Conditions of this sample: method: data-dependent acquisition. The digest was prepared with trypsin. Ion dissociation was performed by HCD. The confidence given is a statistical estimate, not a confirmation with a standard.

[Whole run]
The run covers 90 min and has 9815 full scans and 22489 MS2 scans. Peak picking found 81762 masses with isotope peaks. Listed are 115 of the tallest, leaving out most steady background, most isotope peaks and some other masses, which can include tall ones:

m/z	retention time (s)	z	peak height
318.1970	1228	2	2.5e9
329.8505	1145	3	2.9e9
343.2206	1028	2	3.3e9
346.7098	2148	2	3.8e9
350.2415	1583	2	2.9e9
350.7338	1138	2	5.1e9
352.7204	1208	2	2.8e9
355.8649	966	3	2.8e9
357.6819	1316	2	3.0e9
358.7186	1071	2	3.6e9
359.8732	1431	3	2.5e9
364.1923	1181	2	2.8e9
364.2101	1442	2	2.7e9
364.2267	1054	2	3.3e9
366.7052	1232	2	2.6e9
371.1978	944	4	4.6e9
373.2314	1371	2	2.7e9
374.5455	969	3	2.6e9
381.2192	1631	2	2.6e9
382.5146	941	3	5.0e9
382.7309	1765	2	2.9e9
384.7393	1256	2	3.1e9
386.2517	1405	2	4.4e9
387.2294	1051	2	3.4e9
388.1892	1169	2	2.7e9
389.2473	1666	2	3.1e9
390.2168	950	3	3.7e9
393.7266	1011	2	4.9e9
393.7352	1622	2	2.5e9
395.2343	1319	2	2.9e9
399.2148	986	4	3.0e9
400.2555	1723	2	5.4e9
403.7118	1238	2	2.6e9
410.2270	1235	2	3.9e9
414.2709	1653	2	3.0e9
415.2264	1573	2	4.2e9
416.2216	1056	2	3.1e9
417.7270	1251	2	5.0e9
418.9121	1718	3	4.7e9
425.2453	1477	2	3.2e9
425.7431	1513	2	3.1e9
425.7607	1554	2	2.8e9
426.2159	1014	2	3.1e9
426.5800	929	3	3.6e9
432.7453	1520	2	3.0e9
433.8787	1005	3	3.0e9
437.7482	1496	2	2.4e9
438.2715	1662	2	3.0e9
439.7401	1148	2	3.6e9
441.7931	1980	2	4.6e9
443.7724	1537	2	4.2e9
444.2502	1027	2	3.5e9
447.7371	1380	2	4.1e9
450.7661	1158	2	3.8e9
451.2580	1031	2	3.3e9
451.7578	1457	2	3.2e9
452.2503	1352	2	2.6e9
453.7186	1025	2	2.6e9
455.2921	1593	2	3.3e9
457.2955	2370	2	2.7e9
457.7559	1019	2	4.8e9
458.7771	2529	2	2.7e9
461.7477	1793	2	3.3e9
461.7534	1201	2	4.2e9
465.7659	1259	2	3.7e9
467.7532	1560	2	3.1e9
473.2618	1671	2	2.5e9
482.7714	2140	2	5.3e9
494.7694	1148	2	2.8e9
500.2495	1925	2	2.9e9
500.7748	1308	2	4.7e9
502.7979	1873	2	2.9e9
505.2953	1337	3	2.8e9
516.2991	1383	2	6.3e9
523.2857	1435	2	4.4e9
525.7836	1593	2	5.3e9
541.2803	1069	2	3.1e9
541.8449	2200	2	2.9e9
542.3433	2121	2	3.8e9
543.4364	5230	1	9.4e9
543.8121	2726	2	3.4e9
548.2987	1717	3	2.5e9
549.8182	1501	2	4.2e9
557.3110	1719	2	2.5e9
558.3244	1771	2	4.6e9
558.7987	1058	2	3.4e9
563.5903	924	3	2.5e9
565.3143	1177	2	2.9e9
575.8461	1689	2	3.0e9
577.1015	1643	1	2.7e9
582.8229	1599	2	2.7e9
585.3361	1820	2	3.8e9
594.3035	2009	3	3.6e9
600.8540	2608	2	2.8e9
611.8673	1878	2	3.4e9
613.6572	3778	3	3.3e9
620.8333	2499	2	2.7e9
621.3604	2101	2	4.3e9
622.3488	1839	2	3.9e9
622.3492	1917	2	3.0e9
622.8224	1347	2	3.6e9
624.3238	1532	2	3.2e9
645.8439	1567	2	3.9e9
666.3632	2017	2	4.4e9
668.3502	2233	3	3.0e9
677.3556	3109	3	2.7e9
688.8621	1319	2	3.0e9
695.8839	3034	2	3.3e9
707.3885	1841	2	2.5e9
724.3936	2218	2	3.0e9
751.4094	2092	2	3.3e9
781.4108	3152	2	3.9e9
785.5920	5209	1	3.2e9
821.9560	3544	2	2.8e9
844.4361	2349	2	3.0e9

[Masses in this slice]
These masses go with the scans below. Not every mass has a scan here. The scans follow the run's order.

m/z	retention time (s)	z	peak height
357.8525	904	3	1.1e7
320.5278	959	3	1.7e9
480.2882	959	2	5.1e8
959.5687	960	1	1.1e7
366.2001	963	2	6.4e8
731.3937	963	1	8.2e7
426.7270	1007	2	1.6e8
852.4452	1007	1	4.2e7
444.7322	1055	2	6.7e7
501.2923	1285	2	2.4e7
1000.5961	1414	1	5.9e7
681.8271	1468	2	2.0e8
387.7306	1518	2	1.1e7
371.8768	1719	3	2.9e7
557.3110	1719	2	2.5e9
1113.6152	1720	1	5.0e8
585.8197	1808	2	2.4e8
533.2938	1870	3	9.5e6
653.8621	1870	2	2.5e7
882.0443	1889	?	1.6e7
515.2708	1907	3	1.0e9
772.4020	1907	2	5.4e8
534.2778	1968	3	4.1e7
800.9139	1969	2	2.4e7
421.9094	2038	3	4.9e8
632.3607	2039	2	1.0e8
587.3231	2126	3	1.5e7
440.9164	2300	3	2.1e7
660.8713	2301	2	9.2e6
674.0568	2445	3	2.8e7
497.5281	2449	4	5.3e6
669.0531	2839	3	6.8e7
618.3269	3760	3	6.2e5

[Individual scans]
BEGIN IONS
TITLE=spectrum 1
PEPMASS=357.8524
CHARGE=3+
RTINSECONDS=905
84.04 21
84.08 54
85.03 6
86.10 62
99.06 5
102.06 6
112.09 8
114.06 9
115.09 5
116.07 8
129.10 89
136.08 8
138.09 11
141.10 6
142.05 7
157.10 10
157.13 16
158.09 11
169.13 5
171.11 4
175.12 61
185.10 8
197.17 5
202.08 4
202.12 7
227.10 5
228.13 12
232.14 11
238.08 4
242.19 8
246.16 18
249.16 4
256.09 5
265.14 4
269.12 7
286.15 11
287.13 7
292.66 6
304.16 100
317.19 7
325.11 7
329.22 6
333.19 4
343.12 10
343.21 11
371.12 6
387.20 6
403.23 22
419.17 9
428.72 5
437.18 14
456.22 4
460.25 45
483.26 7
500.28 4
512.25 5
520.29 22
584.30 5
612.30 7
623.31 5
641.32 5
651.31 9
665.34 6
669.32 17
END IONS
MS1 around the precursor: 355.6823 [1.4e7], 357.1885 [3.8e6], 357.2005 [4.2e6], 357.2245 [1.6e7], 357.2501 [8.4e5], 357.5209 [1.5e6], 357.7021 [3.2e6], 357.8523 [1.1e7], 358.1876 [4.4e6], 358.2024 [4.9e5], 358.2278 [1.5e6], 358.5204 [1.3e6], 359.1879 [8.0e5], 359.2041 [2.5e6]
Ion assignments: y1 +R (175.12), y2 +E (304.16), y3 +V (403.23), y3^2 (202.12), y4 +G (460.25), b2 +KI (242.19), b3 +S (329.22), b5 +N[Ammonia-loss]G (483.26), b6 +E (612.30), b7 +G (669.32), y1-17 (158.09), y2-18 (286.15), y2-17 (287.13), b7-18 (651.31), a6 (584.30), a7 (641.32), internal GV-28 (129.10), internal GV (157.10), internal SN[Ammonia-loss]GE (371.12), Imm-E-18 (84.04), Imm-K-17 (84.08), Imm-L/I (86.10), Imm-E (102.06), Imm-R-17 (112.09)
Sequence: KISN[Ammonia-loss]GEGVER (fair, 65%)

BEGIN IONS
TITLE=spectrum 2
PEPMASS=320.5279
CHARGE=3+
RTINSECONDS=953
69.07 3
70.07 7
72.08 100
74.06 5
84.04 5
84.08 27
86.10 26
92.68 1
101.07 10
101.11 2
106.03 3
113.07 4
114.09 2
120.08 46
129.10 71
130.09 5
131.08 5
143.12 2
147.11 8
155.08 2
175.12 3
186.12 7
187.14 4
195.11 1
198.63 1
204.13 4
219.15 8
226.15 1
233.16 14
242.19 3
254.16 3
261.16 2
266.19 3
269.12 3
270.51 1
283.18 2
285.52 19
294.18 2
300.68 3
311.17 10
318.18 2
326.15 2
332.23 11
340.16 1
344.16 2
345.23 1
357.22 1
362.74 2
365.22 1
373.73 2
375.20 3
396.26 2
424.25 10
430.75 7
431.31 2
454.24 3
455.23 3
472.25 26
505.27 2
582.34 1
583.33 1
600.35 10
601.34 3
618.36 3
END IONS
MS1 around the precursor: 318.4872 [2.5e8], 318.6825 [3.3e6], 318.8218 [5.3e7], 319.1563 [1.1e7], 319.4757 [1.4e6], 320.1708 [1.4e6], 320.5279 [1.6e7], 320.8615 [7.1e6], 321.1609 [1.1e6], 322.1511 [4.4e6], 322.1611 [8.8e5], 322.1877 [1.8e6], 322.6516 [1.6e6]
Ion assignments: y1 +K (147.11), y1^2 (74.06), y2 +G (204.13), y3 +N (318.18), y4 +G (375.20), y5 +P (472.25), y6 +K (600.35), y6^2 (300.68), y7^2 +I (357.22), y8^2 +F (430.75), y1-18 (129.10), y1-17 (130.09), y2-18 (186.12), y5-17 (455.23), a2 (219.15), a3 (332.23), internal PG (155.08), internal KP (226.15), internal FI-28 (233.16), internal IK (242.19), internal FI (261.16), internal PGN (269.12), internal KPG (283.18), internal PGNG (326.15), internal IKPG (396.26), Imm-P (70.07), Imm-V (72.08), Imm-K-17 (84.08), Imm-L/I (86.10), Imm-K (101.11), Imm-F (120.08)
Sequence: VFIKPGNGK (firm, 99%)

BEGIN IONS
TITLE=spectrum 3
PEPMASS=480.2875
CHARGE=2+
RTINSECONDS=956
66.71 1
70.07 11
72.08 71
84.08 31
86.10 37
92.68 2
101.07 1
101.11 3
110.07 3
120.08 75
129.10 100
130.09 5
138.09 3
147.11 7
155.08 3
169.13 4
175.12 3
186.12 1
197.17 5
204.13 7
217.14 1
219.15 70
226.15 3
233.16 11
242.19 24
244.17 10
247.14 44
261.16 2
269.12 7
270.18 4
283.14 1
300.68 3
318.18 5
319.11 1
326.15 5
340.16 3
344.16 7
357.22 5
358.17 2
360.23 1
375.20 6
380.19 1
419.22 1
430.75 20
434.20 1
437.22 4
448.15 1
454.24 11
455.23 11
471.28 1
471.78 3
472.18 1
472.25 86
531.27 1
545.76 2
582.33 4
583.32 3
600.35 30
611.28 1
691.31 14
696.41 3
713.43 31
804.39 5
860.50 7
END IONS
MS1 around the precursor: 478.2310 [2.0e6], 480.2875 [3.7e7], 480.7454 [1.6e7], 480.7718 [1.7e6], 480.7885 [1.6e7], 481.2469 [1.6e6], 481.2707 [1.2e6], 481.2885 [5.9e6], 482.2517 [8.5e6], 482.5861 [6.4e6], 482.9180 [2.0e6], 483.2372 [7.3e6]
The same neutral mass as scan 2, at another charge and at about the same time. Recurring here: that scan's y2, y3, y4, y5, y6, y6^2, y7^2 and y8^2.
Ion assignments: y1 +K (147.11), y2 +G (204.13), y3 +N (318.18), y4 +G (375.20), y5 +P (472.25), y6 +K (600.35), y6^2 (300.68), y7 +I (713.43), y7^2 (357.22), y8 +F (860.50), y8^2 (430.75), b2 +VF (247.14), b3 +I (360.23), y1-18 (129.10), y1-17 (130.09), y2-18 (186.12), y4-17 (358.17), y5-17 (455.23), y6-17 (583.32), y7-17 (696.41), a2 (219.15), p-18^2 (471.28), p-17^2 (471.78), internal PG (155.08), internal KP (226.15), internal FI-28 (233.16), internal IK (242.19), internal FI (261.16), internal PGN (269.12), internal PGNG (326.15), Imm-P (70.07), Imm-V (72.08), Imm-K-17 (84.08), Imm-L/I (86.10), Imm-K (101.11), Imm-F (120.08)
Sequence: VFIKPGNGK (firm, 99%)

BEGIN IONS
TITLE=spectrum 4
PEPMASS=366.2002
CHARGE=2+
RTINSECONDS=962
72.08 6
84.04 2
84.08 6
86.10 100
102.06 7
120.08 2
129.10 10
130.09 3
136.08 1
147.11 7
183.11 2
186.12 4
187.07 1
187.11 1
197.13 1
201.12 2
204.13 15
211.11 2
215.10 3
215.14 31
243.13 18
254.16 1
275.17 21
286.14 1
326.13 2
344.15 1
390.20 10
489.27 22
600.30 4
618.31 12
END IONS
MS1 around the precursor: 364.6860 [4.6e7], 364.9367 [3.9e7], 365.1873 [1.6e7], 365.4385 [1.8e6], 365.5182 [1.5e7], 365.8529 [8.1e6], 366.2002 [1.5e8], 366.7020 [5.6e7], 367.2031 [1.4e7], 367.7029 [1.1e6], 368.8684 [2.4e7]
Ion assignments: y1 +K (147.11), y2 +G (204.13), y3 +A (275.17), y4 +D (390.20), y5 +V (489.27), y6 +E (618.31), b2 +LE (243.13), y1-18 (129.10), y1-17 (130.09), y2-18 (186.12), y2-17 (187.11), y6-18 (600.30), a2 (215.14), internal DA (187.07), internal VD (215.10), internal VDA (286.14), internal EVD-18 (326.13), internal EVD (344.15), Imm-V (72.08), Imm-E-18 (84.04), Imm-K-17 (84.08), Imm-L/I (86.10), Imm-E (102.06)
Sequence: LEVDAGK (firm, 99%)

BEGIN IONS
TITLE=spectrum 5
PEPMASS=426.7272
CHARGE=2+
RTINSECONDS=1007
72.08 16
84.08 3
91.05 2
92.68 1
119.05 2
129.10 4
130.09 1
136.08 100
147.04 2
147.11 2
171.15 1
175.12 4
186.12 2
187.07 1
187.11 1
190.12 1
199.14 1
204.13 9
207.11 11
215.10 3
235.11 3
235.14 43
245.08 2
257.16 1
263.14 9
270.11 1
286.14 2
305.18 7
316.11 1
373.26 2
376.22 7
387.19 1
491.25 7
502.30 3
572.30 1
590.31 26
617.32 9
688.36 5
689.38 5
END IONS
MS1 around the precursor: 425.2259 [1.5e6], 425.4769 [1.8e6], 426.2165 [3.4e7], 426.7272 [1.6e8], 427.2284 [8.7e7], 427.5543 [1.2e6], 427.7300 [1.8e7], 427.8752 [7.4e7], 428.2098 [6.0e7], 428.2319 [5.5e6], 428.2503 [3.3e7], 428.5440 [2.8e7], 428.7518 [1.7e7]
Ion assignments: y1 +K (147.11), y2 +G (204.13), y3 +T (305.18), y4 +A (376.22), y5 +D (491.25), y6 +V (590.31), y7 +V (689.38), b2 +YV (263.14), y1-18 (129.10), y1-17 (130.09), y2-18 (186.12), y2-17 (187.11), y6-18 (572.30), a2 (235.14), internal VV-28 (171.15), internal DA (187.07), internal VV (199.14), internal VD (215.10), internal VDA (286.14), internal VDAT (387.19), Imm-V (72.08), Imm-K-17 (84.08), Imm-Y (136.08)
Sequence: YVVDATGK (firm, 99%)

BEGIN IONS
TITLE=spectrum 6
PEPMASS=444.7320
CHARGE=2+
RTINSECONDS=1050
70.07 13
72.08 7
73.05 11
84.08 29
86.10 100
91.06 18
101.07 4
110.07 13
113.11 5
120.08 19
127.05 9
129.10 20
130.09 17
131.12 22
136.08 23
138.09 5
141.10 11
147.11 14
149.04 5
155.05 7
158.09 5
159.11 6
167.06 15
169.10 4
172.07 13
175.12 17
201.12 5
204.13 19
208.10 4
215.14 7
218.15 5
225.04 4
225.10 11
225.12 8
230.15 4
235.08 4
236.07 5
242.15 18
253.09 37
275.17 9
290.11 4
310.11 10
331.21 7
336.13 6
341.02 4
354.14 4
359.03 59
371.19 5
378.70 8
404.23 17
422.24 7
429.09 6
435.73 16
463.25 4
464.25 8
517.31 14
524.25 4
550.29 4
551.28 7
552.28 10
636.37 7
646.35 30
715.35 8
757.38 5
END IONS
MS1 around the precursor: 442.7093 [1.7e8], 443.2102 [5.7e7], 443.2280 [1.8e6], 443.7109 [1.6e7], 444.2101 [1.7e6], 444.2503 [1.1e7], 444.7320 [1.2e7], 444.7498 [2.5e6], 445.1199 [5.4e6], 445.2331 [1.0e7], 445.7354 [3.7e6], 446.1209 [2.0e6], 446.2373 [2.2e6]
Ion assignments: none made
Sequence: none found

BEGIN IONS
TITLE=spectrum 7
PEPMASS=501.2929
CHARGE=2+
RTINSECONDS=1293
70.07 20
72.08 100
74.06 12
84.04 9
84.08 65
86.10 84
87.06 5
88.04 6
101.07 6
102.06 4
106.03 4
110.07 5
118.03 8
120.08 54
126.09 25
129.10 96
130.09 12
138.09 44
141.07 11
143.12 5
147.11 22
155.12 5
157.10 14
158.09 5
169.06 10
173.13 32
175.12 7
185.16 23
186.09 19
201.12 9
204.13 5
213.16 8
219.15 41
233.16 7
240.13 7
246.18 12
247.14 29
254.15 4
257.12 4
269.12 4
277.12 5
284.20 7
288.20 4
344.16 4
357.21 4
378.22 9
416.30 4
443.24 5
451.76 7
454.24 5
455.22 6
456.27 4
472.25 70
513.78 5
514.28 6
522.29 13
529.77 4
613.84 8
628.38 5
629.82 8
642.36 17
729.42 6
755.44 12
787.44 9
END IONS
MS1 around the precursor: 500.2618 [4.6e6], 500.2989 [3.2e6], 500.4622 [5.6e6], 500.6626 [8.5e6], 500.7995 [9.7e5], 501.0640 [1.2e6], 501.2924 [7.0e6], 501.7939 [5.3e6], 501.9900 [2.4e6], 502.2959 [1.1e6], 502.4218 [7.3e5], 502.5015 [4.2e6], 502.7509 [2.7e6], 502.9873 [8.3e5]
Relative to scan 2, the neutral mass is about 42.01 Da heavier. The peaks in common include scan 2's y1, y2 and y5. Moved by the same mass, divided by the ion's charge: that scan's y6 to 642.36, y7^2 to 378.22, y8^2 to 451.76.
Ion assignments: y1 +K (147.11), y2 +G (204.13), y5 +PGN (472.25), y6 +K[Acetyl] (642.36), y7 +I (755.44), y7^2 (378.22), y8^2 +F (451.76), b2 +VF (247.14), y1-18 (129.10), y1-17 (130.09), y5-17 (455.22), a2 (219.15), internal PGN (269.12), internal IK[Acetyl] (284.20), Imm-P (70.07), Imm-V (72.08), Imm-K-17 (84.08), Imm-L/I (86.10), Imm-N (87.06), Imm-F (120.08), Imm-K(ac)-17 (126.09), Imm-K(ac) (143.12)
Sequence: VFIK[Acetyl]PGNGK (good, 90%)

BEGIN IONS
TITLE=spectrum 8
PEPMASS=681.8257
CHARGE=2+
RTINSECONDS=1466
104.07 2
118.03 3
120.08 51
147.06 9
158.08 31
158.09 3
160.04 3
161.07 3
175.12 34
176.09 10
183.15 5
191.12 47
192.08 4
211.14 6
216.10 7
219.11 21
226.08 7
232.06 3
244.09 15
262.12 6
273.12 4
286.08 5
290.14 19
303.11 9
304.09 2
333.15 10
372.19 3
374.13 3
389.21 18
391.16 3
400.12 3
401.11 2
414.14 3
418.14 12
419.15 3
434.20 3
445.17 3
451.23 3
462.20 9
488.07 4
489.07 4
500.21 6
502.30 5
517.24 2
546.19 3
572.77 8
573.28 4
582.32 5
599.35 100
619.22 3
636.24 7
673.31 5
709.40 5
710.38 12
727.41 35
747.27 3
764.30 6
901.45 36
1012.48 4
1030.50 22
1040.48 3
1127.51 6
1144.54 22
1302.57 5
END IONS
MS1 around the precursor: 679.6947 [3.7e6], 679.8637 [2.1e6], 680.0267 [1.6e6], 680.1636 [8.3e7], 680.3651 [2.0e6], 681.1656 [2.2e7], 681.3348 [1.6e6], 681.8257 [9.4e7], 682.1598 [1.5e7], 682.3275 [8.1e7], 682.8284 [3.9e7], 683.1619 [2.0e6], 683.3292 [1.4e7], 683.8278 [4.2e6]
Ion assignments: none made
Sequence: unknown

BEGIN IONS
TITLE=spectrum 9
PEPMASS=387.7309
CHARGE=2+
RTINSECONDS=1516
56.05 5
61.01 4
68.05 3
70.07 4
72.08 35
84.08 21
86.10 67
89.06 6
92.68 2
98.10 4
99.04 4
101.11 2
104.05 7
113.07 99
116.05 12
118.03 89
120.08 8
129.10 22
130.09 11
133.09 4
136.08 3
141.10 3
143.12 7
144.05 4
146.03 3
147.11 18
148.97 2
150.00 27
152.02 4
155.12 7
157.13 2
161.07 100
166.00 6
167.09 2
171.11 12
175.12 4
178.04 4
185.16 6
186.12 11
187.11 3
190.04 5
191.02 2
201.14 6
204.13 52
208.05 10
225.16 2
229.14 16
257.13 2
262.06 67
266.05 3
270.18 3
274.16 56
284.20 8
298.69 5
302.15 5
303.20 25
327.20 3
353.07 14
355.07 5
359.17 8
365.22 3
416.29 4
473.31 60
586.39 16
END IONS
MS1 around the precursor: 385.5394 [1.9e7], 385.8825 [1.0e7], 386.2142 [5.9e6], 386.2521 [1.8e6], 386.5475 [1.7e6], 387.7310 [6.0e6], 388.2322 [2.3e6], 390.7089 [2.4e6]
Ion assignments: y1 +K (147.11), y2 +G (204.13), y3 +V (303.20), y4 +L (416.29), y5 +G (473.31), y6 +I (586.39), b2 +[Carbamidomethyl]-MI (302.15), b3 +G (359.17), y1-18 (129.10), y1-17 (130.09), y2-18 (186.12), y2-17 (187.11), a1 (161.07), a2 (274.16), internal IG-28 (143.12), internal IG (171.11), internal GLV (270.18), internal IGL (284.20), internal GLVG (327.20), Imm-V (72.08), Imm-K-17 (84.08), Imm-L/I (86.10), Imm-K (101.11), Imm-M (104.05)
Sequence: [Carbamidomethyl]-MIGLVGK (fair, 70%) / M[Carbamidomethyl]IGLVGK (speculative, 15%)
The fragments leave the site open.

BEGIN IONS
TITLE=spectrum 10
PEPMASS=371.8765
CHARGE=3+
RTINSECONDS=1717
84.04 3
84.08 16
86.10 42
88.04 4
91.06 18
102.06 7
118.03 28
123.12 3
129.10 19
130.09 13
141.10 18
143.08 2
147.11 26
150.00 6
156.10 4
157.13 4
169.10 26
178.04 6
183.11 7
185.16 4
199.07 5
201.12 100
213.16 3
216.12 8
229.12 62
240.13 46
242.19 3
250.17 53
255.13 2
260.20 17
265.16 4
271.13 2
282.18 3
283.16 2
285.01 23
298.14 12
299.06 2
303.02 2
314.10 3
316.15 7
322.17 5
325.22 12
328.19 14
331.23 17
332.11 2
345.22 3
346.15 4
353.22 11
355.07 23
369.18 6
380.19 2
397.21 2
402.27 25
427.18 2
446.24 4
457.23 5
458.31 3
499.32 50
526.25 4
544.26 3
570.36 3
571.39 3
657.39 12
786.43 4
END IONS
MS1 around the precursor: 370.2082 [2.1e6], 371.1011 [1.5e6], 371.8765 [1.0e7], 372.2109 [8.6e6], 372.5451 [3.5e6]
Ion assignments: y1 +K (147.11), y2 +L (260.20), y3 +A (331.23), y4 +A (402.27), y5 +P (499.32), y5^2 (250.17), y6 +A (570.36), y7 +S (657.39), y8 +E (786.43), b2 +DL (229.12), b3 +V (328.19), b4 +E (457.23), b5 +S (544.26), y1-18 (129.10), y1-17 (130.09), y2-18 (242.19), b5-18 (526.25), a1 (88.04), a2 (201.12), internal AP-28 (141.10), internal AA (143.08), internal AP (169.10), internal LV-28 (185.16), internal LV (213.16), internal APA (240.13), internal VES-18 (298.14), internal VES (316.15), internal PAAL (353.22), Imm-E-18 (84.04), Imm-K-17 (84.08), Imm-L/I (86.10), Imm-E (102.06)
Sequence: DLVESAPAALK (firm, 99%)

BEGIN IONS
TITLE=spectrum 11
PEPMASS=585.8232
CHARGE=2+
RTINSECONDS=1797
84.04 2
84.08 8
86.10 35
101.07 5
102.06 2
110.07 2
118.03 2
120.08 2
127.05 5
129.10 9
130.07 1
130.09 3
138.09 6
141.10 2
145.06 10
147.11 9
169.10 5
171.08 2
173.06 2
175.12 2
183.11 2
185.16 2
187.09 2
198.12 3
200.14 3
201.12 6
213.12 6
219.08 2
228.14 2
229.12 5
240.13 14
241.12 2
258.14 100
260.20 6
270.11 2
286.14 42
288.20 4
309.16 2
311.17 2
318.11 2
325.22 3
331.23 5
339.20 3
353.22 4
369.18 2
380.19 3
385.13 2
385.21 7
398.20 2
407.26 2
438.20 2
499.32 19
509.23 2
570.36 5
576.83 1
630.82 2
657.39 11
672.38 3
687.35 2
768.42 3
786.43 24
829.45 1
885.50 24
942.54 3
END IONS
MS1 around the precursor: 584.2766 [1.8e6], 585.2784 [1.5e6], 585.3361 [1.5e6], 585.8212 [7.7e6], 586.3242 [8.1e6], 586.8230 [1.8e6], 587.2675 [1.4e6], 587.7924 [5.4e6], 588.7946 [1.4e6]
Relative to scan 10, this peptide measures about 57.02 Da heavier. Recurring here: that scan's y1, y2, y3, y5, y6, y7 and y8. Shifted by that mass: that scan's b2 to 286.14, b3 to 385.21.
Ion assignments: y1 +K (147.11), y2 +L (260.20), y3 +A (331.23), y5 +PA (499.32), y6 +A (570.36), y7 +S (657.39), y8 +E (786.43), y9 +V (885.50), b1 +[Carbamidomethyl]-D (173.06), b2 +L (286.14), b3 +V (385.21), y1-18 (129.10), y1-17 (130.09), y8-18 (768.42), a1 (145.06), a2 (258.14), internal AP-28 (141.10), internal AP (169.10), internal VE-28 (201.12), internal VE (229.12), internal APA (240.13), internal APAA (311.17), internal PAAL (353.22), Imm-E-18 (84.04), Imm-K-17 (84.08), Imm-L/I (86.10), Imm-E (102.06)
Sequence: [Carbamidomethyl]-DLVESAPAALK (fair, 65%) / D[Carbamidomethyl]LVESAPAALK (speculative, 20%)
The fragments leave the site open.

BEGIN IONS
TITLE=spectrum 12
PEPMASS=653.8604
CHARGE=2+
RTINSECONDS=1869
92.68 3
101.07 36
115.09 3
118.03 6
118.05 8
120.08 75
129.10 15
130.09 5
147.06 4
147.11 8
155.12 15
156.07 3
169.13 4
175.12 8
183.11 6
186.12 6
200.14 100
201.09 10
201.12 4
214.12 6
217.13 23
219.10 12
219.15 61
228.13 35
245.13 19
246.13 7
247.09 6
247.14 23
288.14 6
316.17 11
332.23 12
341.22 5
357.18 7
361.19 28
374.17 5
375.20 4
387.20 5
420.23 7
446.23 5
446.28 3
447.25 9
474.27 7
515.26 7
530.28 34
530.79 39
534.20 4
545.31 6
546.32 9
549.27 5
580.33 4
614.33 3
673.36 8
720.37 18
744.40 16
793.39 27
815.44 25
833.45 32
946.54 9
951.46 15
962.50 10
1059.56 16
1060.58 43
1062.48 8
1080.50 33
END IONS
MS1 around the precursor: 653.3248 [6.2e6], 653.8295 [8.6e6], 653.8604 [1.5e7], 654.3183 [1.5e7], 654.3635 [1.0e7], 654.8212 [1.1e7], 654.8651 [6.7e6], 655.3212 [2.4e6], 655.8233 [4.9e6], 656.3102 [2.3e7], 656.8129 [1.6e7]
Ion assignments: none made
Sequence: unidentified

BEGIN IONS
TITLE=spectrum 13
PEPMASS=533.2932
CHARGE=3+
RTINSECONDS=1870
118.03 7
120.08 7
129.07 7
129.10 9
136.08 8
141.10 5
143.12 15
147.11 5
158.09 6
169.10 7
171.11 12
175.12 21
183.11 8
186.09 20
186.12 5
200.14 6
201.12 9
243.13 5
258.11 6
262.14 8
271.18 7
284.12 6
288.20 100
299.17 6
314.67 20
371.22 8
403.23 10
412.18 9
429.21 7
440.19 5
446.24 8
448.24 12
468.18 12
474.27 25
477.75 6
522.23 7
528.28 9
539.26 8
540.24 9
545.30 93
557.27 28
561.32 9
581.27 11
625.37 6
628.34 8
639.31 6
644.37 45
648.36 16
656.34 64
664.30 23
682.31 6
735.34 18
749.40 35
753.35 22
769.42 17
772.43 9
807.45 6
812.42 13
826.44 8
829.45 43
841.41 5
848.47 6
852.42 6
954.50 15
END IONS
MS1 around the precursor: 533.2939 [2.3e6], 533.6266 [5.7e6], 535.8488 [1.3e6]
Ion assignments: y1 +R (175.12), y2 +L (288.20), y3 +D (403.23), y4 +A (474.27), y5 +A (545.30), y6 +V (644.37), y7 +Q (772.43), y8 +G (829.45), b2 +[Carbamidomethyl]-GA (186.09), b4 +DK (429.21), b5 +Q (557.27), b6 +V (656.34), b7 +I (769.42), b8 +G (826.44), b9 +Q (954.50), b9^2 (477.75), y2-17 (271.18), y5-17 (528.28), y8-17 (812.42), b4-17 (412.18), b5-18 (539.26), b5-17 (540.24), b6-17 (639.31), a2 (158.09), a6 (628.34), internal IG-28 (143.12), internal IG (171.11), internal AAD (258.11), internal IGQ (299.17)
Sequence: [Carbamidomethyl]-GADKQVIGQVAADLR (fair, 65%)

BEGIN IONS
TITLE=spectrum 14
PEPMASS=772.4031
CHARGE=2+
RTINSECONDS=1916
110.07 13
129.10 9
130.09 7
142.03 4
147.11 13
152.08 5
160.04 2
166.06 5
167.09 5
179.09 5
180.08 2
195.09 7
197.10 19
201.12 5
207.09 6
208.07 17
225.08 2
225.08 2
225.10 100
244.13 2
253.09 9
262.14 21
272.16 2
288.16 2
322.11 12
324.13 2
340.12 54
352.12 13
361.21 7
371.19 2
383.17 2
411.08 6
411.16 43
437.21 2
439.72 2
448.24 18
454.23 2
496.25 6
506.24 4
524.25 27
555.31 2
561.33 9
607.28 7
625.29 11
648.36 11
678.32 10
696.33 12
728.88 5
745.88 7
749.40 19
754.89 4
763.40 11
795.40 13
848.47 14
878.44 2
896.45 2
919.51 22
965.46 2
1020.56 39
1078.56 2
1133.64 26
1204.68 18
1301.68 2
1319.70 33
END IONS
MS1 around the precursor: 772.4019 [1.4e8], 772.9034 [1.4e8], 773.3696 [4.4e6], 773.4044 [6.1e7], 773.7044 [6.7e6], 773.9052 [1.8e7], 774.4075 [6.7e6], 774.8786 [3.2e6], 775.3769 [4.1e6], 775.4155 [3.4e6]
Ion assignments: y1 +K (147.11), y2 +D (262.14), y3 +V (361.21), y4 +S (448.24), y5 +L (561.33), y6 +S (648.36), y7 +T (749.40), y8 +V (848.47), y9 +A (919.51), y10 +T (1020.56), y11 +L (1133.64), y12 +A (1204.68), y13 +D (1319.70), y14^2 +H (728.88), b2 +SH (225.10), b3 +D (340.12), b4 +A (411.16), b5 +L (524.25), b6 +T (625.29), b7 +A (696.33), b8 +V (795.40), b9 +T (896.45), y1-18 (129.10), y1-17 (130.09), y2-18 (244.13), y13-18 (1301.68), b2-18 (207.09), b3-18 (322.11), b5-18 (506.24), b6-18 (607.28), b7-18 (678.32), b9-18 (878.44), b9-18^2 (439.72), b11-18 (1078.56), a2 (197.10), a4 (383.17), a5 (496.25), p-18^2 (763.40), internal VT (201.12), internal HD (253.09), internal TAV (272.16), internal VTS (288.16), internal HDA (324.13), internal HDAL (437.21), Imm-H (110.07)
Sequence: SHDALTAVTSLSVDK (firm, 99%)

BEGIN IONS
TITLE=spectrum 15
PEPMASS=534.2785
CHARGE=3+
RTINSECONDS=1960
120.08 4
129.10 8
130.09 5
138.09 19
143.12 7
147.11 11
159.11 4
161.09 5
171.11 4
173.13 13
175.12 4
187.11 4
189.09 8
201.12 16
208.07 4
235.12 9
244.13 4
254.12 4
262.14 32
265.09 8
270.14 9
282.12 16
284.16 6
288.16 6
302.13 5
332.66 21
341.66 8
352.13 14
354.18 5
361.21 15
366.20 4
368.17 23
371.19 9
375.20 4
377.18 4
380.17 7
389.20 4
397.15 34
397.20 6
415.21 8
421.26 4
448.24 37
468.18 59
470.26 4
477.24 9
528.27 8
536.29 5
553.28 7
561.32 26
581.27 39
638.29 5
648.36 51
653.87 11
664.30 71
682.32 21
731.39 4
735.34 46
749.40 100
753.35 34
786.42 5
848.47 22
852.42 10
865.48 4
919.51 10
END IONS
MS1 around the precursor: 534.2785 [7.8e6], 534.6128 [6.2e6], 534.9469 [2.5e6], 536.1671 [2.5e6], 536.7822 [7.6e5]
Ion assignments: y1 +K (147.11), y2 +D (262.14), y3 +V (361.21), y4 +S (448.24), y5 +L (561.32), y6 +S (648.36), y7 +T (749.40), y7^2 (375.20), y8 +V (848.47), y9 +A (919.51), b2 +SH[Carbamidomethyl] (282.12), b3 +D (397.15), b4 +A (468.18), b5 +L (581.27), b6 +T (682.32), b6^2 (341.66), b7 +A (753.35), b7^2 (377.18), b8 +V (852.42), b9^2 +T (477.24), y1-18 (129.10), y1-17 (130.09), y2-18 (244.13), y7-18 (731.39), y7-18^2 (366.20), b6-18 (664.30), b6-18^2 (332.66), b7-18 (735.34), b7-18^2 (368.17), a2 (254.12), a5 (553.28), p-18^3 (528.27), internal AV-28 (143.12), internal SV-28 (159.11), internal TS-28 (161.09), internal AV (171.11), internal VT-28 (173.13), internal SV (187.11), internal TS (189.09), internal VT (201.12), internal VTS-18 (270.14), internal VTS (288.16), internal SVD (302.13), internal TSLS (389.20)
Sequence: SH[Carbamidomethyl]DALTAVTSLSVDK (tentative, 45%) / [Carbamidomethyl]-SHDALTAVTSLSVDK (speculative, 25%)
The fragments leave the site open.

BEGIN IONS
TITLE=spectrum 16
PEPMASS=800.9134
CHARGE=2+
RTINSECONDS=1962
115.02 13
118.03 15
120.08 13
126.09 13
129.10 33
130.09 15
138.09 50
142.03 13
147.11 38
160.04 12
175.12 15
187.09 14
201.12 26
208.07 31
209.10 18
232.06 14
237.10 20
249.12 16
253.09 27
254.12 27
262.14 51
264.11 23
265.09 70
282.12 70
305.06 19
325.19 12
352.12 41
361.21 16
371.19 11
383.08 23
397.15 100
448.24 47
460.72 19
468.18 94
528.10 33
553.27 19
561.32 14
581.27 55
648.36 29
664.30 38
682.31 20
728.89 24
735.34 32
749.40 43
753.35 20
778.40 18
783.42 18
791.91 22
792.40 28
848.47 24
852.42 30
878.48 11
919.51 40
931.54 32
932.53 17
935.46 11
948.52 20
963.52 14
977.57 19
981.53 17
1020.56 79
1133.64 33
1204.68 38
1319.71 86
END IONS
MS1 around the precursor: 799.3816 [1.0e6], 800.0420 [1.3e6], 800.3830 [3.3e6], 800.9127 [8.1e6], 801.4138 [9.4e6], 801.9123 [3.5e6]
Against scan 14, the neutral mass is about 57.02 Da heavier. Recurring here: that scan's y7, y8, y9, y10, y11, y12, y13 and y14^2. Moved by the same mass: that scan's b2 to 282.12, b3 to 397.15, b4 to 468.18, b5 to 581.27, b6 to 682.31.
Ion assignments: y1 +K (147.11), y2 +D (262.14), y3 +V (361.21), y4 +S (448.24), y5 +L (561.32), y6 +S (648.36), y7 +T (749.40), y8 +V (848.47), y9 +A (919.51), y10 +T (1020.56), y11 +L (1133.64), y12 +A (1204.68), y13 +D (1319.71), y14^2 +H (728.89), b2 +[Carbamidomethyl]-SH (282.12), b3 +D (397.15), b4 +A (468.18), b5 +L (581.27), b6 +T (682.31), b7 +A (753.35), b8 +V (852.42), y1-18 (129.10), y1-17 (130.09), b2-18 (264.11), b6-18 (664.30), b7-18 (735.34), b9-18 (935.46), a2 (254.12), p-18^2 (791.91), p-17^2 (792.40), internal VT (201.12), internal HD (253.09)
Sequence: [Carbamidomethyl]-SHDALTAVTSLSVDK (good, 85%)

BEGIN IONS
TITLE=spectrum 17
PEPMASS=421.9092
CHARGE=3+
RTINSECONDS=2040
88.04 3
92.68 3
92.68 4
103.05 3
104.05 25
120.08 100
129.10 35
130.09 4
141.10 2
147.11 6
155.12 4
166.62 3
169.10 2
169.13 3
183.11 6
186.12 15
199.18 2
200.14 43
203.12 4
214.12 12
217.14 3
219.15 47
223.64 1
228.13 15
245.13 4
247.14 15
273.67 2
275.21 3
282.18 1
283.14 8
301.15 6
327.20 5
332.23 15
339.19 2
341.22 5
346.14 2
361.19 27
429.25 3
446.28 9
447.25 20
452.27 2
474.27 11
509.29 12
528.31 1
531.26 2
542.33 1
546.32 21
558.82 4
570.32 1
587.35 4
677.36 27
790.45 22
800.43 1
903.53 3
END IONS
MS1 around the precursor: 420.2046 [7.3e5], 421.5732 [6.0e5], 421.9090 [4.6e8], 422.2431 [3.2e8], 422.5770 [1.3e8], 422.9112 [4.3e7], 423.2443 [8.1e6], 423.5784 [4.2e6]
Ion assignments: y1 +K (147.11), y2 +K (275.21), y3 +G (332.23), y3^2 (166.62), y4 +D (447.25), y5 +V (546.32), y5^2 (273.67), y6 +M (677.36), y6^2 (339.19), y7 +L (790.45), y8 +I (903.53), y8^2 (452.27), y9^2 +N (509.29), y10^2 +V (558.82), b2 +FV (247.14), b3 +N (361.19), b4 +I (474.27), b5 +L (587.35), y1-18 (129.10), y1-17 (130.09), y4-18 (429.25), y5-18 (528.31), b7-17 (800.43), a2 (219.15), a4 (446.28), internal GK (186.12), internal NI-28 (200.14), internal VN (214.12), internal LM-28 (217.14), internal NI (228.13), internal LM (245.13), internal DGK (301.15), internal VNI (327.20), internal NIL (341.22), internal MVD (346.14), Imm-D (88.04), Imm-M (104.05), Imm-F (120.08)
Sequence: FVNILMVDGKK (firm, 99%)

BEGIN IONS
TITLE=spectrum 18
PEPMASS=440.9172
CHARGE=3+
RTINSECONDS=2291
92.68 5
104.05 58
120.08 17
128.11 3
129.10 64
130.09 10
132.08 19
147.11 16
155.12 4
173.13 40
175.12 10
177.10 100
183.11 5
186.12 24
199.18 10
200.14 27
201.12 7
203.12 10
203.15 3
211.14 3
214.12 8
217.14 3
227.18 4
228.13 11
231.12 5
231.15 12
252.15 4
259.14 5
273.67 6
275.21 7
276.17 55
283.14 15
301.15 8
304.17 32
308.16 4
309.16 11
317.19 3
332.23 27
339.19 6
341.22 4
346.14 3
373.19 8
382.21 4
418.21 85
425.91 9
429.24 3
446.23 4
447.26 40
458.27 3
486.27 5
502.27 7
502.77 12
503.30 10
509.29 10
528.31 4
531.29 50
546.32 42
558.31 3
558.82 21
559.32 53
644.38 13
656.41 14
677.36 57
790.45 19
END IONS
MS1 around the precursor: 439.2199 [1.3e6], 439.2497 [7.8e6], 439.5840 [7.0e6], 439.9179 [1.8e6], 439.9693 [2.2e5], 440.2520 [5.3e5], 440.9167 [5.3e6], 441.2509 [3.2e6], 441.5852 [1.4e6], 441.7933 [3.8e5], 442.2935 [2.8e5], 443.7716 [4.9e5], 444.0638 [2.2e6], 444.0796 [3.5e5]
Against scan 17, the neutral mass is about 57.02 Da heavier. Recurring here: scan 17's y3, y4, y5, y5^2, y6, y6^2, y7 and y9^2. Shifted by that mass: that scan's b2 to 304.17, b3 to 418.21, b4 to 531.29, b5 to 644.38.
Ion assignments: y1 +K (147.11), y2 +K (275.21), y3 +G (332.23), y4 +D (447.26), y5 +V (546.32), y5^2 (273.67), y6 +M (677.36), y6^2 (339.19), y7 +L (790.45), y9^2 +NI (509.29), b2 +[Carbamidomethyl]-FV (304.17), b3 +N (418.21), b4 +I (531.29), b5 +L (644.38), y1-18 (129.10), y1-17 (130.09), y4-18 (429.24), y5-18 (528.31), a1 (177.10), a2 (276.17), a4 (503.30), internal GK (186.12), internal IL-28 (199.18), internal NI-28 (200.14), internal MV-28 (203.12), internal VN (214.12), internal IL (227.18), internal NI (228.13), internal MV (231.12), internal DGK (301.15), internal NIL (341.22), internal MVD (346.14), Imm-M (104.05), Imm-F (120.08)
Sequence: [Carbamidomethyl]-FVNILMVDGKK (fair, 75%)

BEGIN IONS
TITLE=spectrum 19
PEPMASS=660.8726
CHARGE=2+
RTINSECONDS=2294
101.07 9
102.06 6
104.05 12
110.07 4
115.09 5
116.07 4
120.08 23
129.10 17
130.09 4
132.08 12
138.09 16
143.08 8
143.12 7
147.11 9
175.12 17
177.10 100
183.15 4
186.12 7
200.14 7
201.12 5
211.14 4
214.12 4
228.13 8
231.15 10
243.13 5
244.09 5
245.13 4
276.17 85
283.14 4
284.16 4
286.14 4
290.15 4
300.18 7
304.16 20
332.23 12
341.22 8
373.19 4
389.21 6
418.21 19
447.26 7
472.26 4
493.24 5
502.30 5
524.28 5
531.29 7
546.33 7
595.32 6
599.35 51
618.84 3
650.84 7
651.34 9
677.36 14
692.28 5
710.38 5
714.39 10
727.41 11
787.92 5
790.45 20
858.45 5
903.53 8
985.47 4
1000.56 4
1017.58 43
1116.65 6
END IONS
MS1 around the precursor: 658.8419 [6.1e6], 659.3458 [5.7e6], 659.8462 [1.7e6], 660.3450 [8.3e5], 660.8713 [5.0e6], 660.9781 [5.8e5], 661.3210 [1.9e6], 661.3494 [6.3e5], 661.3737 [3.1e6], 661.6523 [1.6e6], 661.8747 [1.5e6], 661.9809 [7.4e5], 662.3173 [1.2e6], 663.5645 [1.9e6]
Relative to scan 17, this peptide measures about 57.02 Da heavier. Shared peaks include that scan's y1, y3, y4, y5, y6, y7 and y8. Moved by the same mass: scan 17's b2 to 304.16, b3 to 418.21, b4 to 531.29.
Ion assignments: y1 +K (147.11), y3 +GK (332.23), y4 +D (447.26), y5 +V (546.33), y6 +M (677.36), y7 +L (790.45), y8 +I (903.53), y9 +N (1017.58), y10 +V (1116.65), b2 +[Carbamidomethyl]-FV (304.16), b3 +N (418.21), b4 +I (531.29), y1-18 (129.10), y1-17 (130.09), a1 (177.10), a2 (276.17), internal GK (186.12), internal NI-28 (200.14), internal VN (214.12), internal NI (228.13), internal LM (245.13), internal NIL (341.22), internal NILM (472.26), Imm-M (104.05), Imm-F (120.08)
Sequence: [Carbamidomethyl]-FVNILMVDGKK (fair, 80%)

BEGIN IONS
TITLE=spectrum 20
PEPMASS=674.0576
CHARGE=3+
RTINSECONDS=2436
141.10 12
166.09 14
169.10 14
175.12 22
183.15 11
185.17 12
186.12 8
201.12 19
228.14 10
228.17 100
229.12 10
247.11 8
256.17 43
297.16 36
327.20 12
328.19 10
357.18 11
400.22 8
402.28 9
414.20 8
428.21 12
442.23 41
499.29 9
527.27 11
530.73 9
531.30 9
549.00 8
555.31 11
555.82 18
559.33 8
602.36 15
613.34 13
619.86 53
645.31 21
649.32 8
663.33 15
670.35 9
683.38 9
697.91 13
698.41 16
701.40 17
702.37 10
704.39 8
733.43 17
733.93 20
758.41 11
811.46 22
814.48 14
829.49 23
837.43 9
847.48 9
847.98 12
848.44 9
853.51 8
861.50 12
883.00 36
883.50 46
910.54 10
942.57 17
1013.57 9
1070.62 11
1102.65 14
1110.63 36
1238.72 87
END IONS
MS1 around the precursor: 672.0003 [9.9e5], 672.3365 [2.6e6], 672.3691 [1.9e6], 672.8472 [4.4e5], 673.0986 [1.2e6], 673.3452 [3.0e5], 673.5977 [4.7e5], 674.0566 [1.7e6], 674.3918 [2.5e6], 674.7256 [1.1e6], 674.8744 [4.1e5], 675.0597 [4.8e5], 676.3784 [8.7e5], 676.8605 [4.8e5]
Ion assignments: y1 +R (175.12), y6 (701.40), y7 +I (814.48), y9 +AQ (1013.57), y10 +P (1110.63), y10^2 (555.82), b8 (811.46), b9 +V (910.54), y6-18 (683.38), b11-17^2 (531.30)
Sequence: K[Carbamidomethyl]VVADIAGVPAQINIAEVR (speculative, 30%) / [Carbamidomethyl]-KVVADIAGVPAQINIAEVR (speculative, 10%)
The fragments leave the site open.

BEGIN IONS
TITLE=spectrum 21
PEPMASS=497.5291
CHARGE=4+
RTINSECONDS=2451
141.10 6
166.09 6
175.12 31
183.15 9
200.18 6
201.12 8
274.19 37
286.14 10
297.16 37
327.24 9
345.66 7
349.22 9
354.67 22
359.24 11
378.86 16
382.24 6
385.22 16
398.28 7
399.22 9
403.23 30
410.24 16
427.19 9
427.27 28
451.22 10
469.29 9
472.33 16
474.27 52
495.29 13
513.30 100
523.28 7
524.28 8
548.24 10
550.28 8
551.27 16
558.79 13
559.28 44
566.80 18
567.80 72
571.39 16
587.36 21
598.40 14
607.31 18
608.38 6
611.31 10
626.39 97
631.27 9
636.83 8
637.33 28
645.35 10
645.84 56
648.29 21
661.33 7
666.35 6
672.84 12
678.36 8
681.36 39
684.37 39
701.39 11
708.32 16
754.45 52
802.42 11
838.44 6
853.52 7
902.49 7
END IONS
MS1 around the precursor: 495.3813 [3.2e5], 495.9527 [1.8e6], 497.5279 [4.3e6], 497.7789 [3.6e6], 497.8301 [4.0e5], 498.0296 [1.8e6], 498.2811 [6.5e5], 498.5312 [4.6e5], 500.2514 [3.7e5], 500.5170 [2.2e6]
Ion assignments: none made
Sequence: unassigned

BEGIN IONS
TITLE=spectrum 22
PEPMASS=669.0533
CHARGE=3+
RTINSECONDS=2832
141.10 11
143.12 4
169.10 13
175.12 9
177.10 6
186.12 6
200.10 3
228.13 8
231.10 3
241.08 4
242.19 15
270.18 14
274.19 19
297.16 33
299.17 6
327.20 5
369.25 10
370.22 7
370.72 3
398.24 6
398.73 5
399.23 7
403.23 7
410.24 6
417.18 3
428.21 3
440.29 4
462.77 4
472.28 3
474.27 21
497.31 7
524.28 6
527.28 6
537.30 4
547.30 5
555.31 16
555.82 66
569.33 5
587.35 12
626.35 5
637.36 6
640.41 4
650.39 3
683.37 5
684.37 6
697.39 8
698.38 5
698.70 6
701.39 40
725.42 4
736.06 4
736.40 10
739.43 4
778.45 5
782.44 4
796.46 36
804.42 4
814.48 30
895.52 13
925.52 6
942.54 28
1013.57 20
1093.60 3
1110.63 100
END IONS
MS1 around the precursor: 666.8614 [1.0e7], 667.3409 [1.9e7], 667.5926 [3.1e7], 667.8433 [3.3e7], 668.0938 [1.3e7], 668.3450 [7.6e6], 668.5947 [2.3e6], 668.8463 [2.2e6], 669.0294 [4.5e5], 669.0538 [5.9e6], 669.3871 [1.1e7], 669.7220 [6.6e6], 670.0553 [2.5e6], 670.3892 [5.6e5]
Ion assignments: y1 +R (175.12), y2 +V (274.19), y3 +E (403.23), y4 +A (474.27), y5 +I (587.35), y6 +N (701.39), y7 +I (814.48), y8 +Q (942.54), y9 +A (1013.57), y10 +P (1110.63), y10^2 (555.82), b2 +K[Acetyl]V (270.18), b3 +V (369.25), b4 +A (440.29), b5 +D (555.31), b7 +IA (739.43), b8 +G (796.46), b8^2 (398.73), b9 +V (895.52), y6-17 (684.37), y7-17^2 (399.23), y8-17 (925.52), y8-18^2 (462.77), y10-17 (1093.60), y10-17^2 (547.30), b5-18 (537.30), b6-18 (650.39), b8-18 (778.45), a1 (143.12), a2 (242.19), internal PA-28 (141.10), internal PA (169.10), internal AQ (200.10), internal IN (228.13), internal PAQ (297.16), internal NIA (299.17), internal PAQI (410.24), internal PAQIN (524.28), internal PAQINI (637.36)
Sequence: K[Acetyl]VVADIAGVPAQINIAEVR (fair, 80%) / [Acetyl]-KVVADIAGVPAQINIAEVR (speculative, 10%)
The fragments leave the site open.

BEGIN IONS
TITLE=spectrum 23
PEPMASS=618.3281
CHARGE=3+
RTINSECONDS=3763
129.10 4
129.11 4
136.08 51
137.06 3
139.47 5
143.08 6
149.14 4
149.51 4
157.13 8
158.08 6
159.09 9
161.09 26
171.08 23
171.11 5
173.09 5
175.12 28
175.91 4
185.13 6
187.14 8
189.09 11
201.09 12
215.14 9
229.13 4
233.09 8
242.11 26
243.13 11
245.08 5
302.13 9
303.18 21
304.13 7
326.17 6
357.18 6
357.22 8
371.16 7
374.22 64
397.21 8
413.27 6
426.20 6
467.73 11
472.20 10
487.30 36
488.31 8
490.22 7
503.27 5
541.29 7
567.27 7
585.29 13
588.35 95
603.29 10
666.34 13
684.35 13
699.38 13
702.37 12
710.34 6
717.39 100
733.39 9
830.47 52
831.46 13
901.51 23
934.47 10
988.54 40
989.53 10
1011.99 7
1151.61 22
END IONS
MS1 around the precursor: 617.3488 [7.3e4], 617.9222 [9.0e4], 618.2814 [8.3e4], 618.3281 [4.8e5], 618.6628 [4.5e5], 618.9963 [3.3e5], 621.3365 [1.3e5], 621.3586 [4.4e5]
Ion assignments: y1 +R (175.12), y2 +Q (303.18), y3 +A (374.22), y4 +L (487.30), y5 +T (588.35), y6 +E (717.39), y7 +L (830.47), y8 +A (901.51), y9 +S (988.54), y10 +Y (1151.61), b2 +ST (189.09), b5 +AET (490.22), b6 +I (603.29), b7 +V (702.37), y3-17 (357.18), y6-18 (699.38), b2-18 (171.08), b3-18 (242.11), b4-18 (371.16), b5-18 (472.20), b6-18 (585.29), b7-18 (684.35), a2 (161.09), internal AL-28 (157.13), internal TA (173.09), internal AL (185.13), internal TI-28 (187.14), internal AE (201.09), internal TI (215.14), internal LE (243.13), internal TAE (302.13), Imm-Y (136.08)
Sequence: STAETIVYSALETLAQR (firm, 99%)

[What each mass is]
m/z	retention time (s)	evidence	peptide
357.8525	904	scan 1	KISN[Ammonia-loss]GEGVER (uncertain)
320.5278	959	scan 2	VFIKPGNGK
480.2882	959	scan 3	VFIKPGNGK
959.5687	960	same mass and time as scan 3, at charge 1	VFIKPGNGK
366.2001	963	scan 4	LEVDAGK
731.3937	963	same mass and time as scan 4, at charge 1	LEVDAGK
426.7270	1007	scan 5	YVVDATGK
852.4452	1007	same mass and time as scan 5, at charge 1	YVVDATGK
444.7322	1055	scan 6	unassigned
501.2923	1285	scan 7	VFIK[Acetyl]PGNGK
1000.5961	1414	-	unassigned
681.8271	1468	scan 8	unassigned
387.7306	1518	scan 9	[Carbamidomethyl]-MIGLVGK (site uncertain)
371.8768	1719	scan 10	DLVESAPAALK
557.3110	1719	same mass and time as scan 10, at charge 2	DLVESAPAALK
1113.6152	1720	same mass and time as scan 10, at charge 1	DLVESAPAALK
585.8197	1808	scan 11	[Carbamidomethyl]-DLVESAPAALK (site uncertain)
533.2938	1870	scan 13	[Carbamidomethyl]-GADKQVIGQVAADLR (uncertain)
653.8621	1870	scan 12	unassigned
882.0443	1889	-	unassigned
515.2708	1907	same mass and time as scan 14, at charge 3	SHDALTAVTSLSVDK
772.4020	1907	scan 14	SHDALTAVTSLSVDK
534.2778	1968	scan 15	SH[Carbamidomethyl]DALTAVTSLSVDK (only a guess)
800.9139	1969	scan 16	[Carbamidomethyl]-SHDALTAVTSLSVDK
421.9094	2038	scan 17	FVNILMVDGKK
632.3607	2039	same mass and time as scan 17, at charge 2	FVNILMVDGKK
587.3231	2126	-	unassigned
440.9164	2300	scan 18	[Carbamidomethyl]-FVNILMVDGKK (uncertain)
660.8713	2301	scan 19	[Carbamidomethyl]-FVNILMVDGKK (uncertain)
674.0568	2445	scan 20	K[Carbamidomethyl]VVADIAGVPAQINIAEVR (only a guess)
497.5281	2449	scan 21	unassigned
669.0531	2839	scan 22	K[Acetyl]VVADIAGVPAQINIAEVR (site uncertain)
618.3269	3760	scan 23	STAETIVYSALETLAQR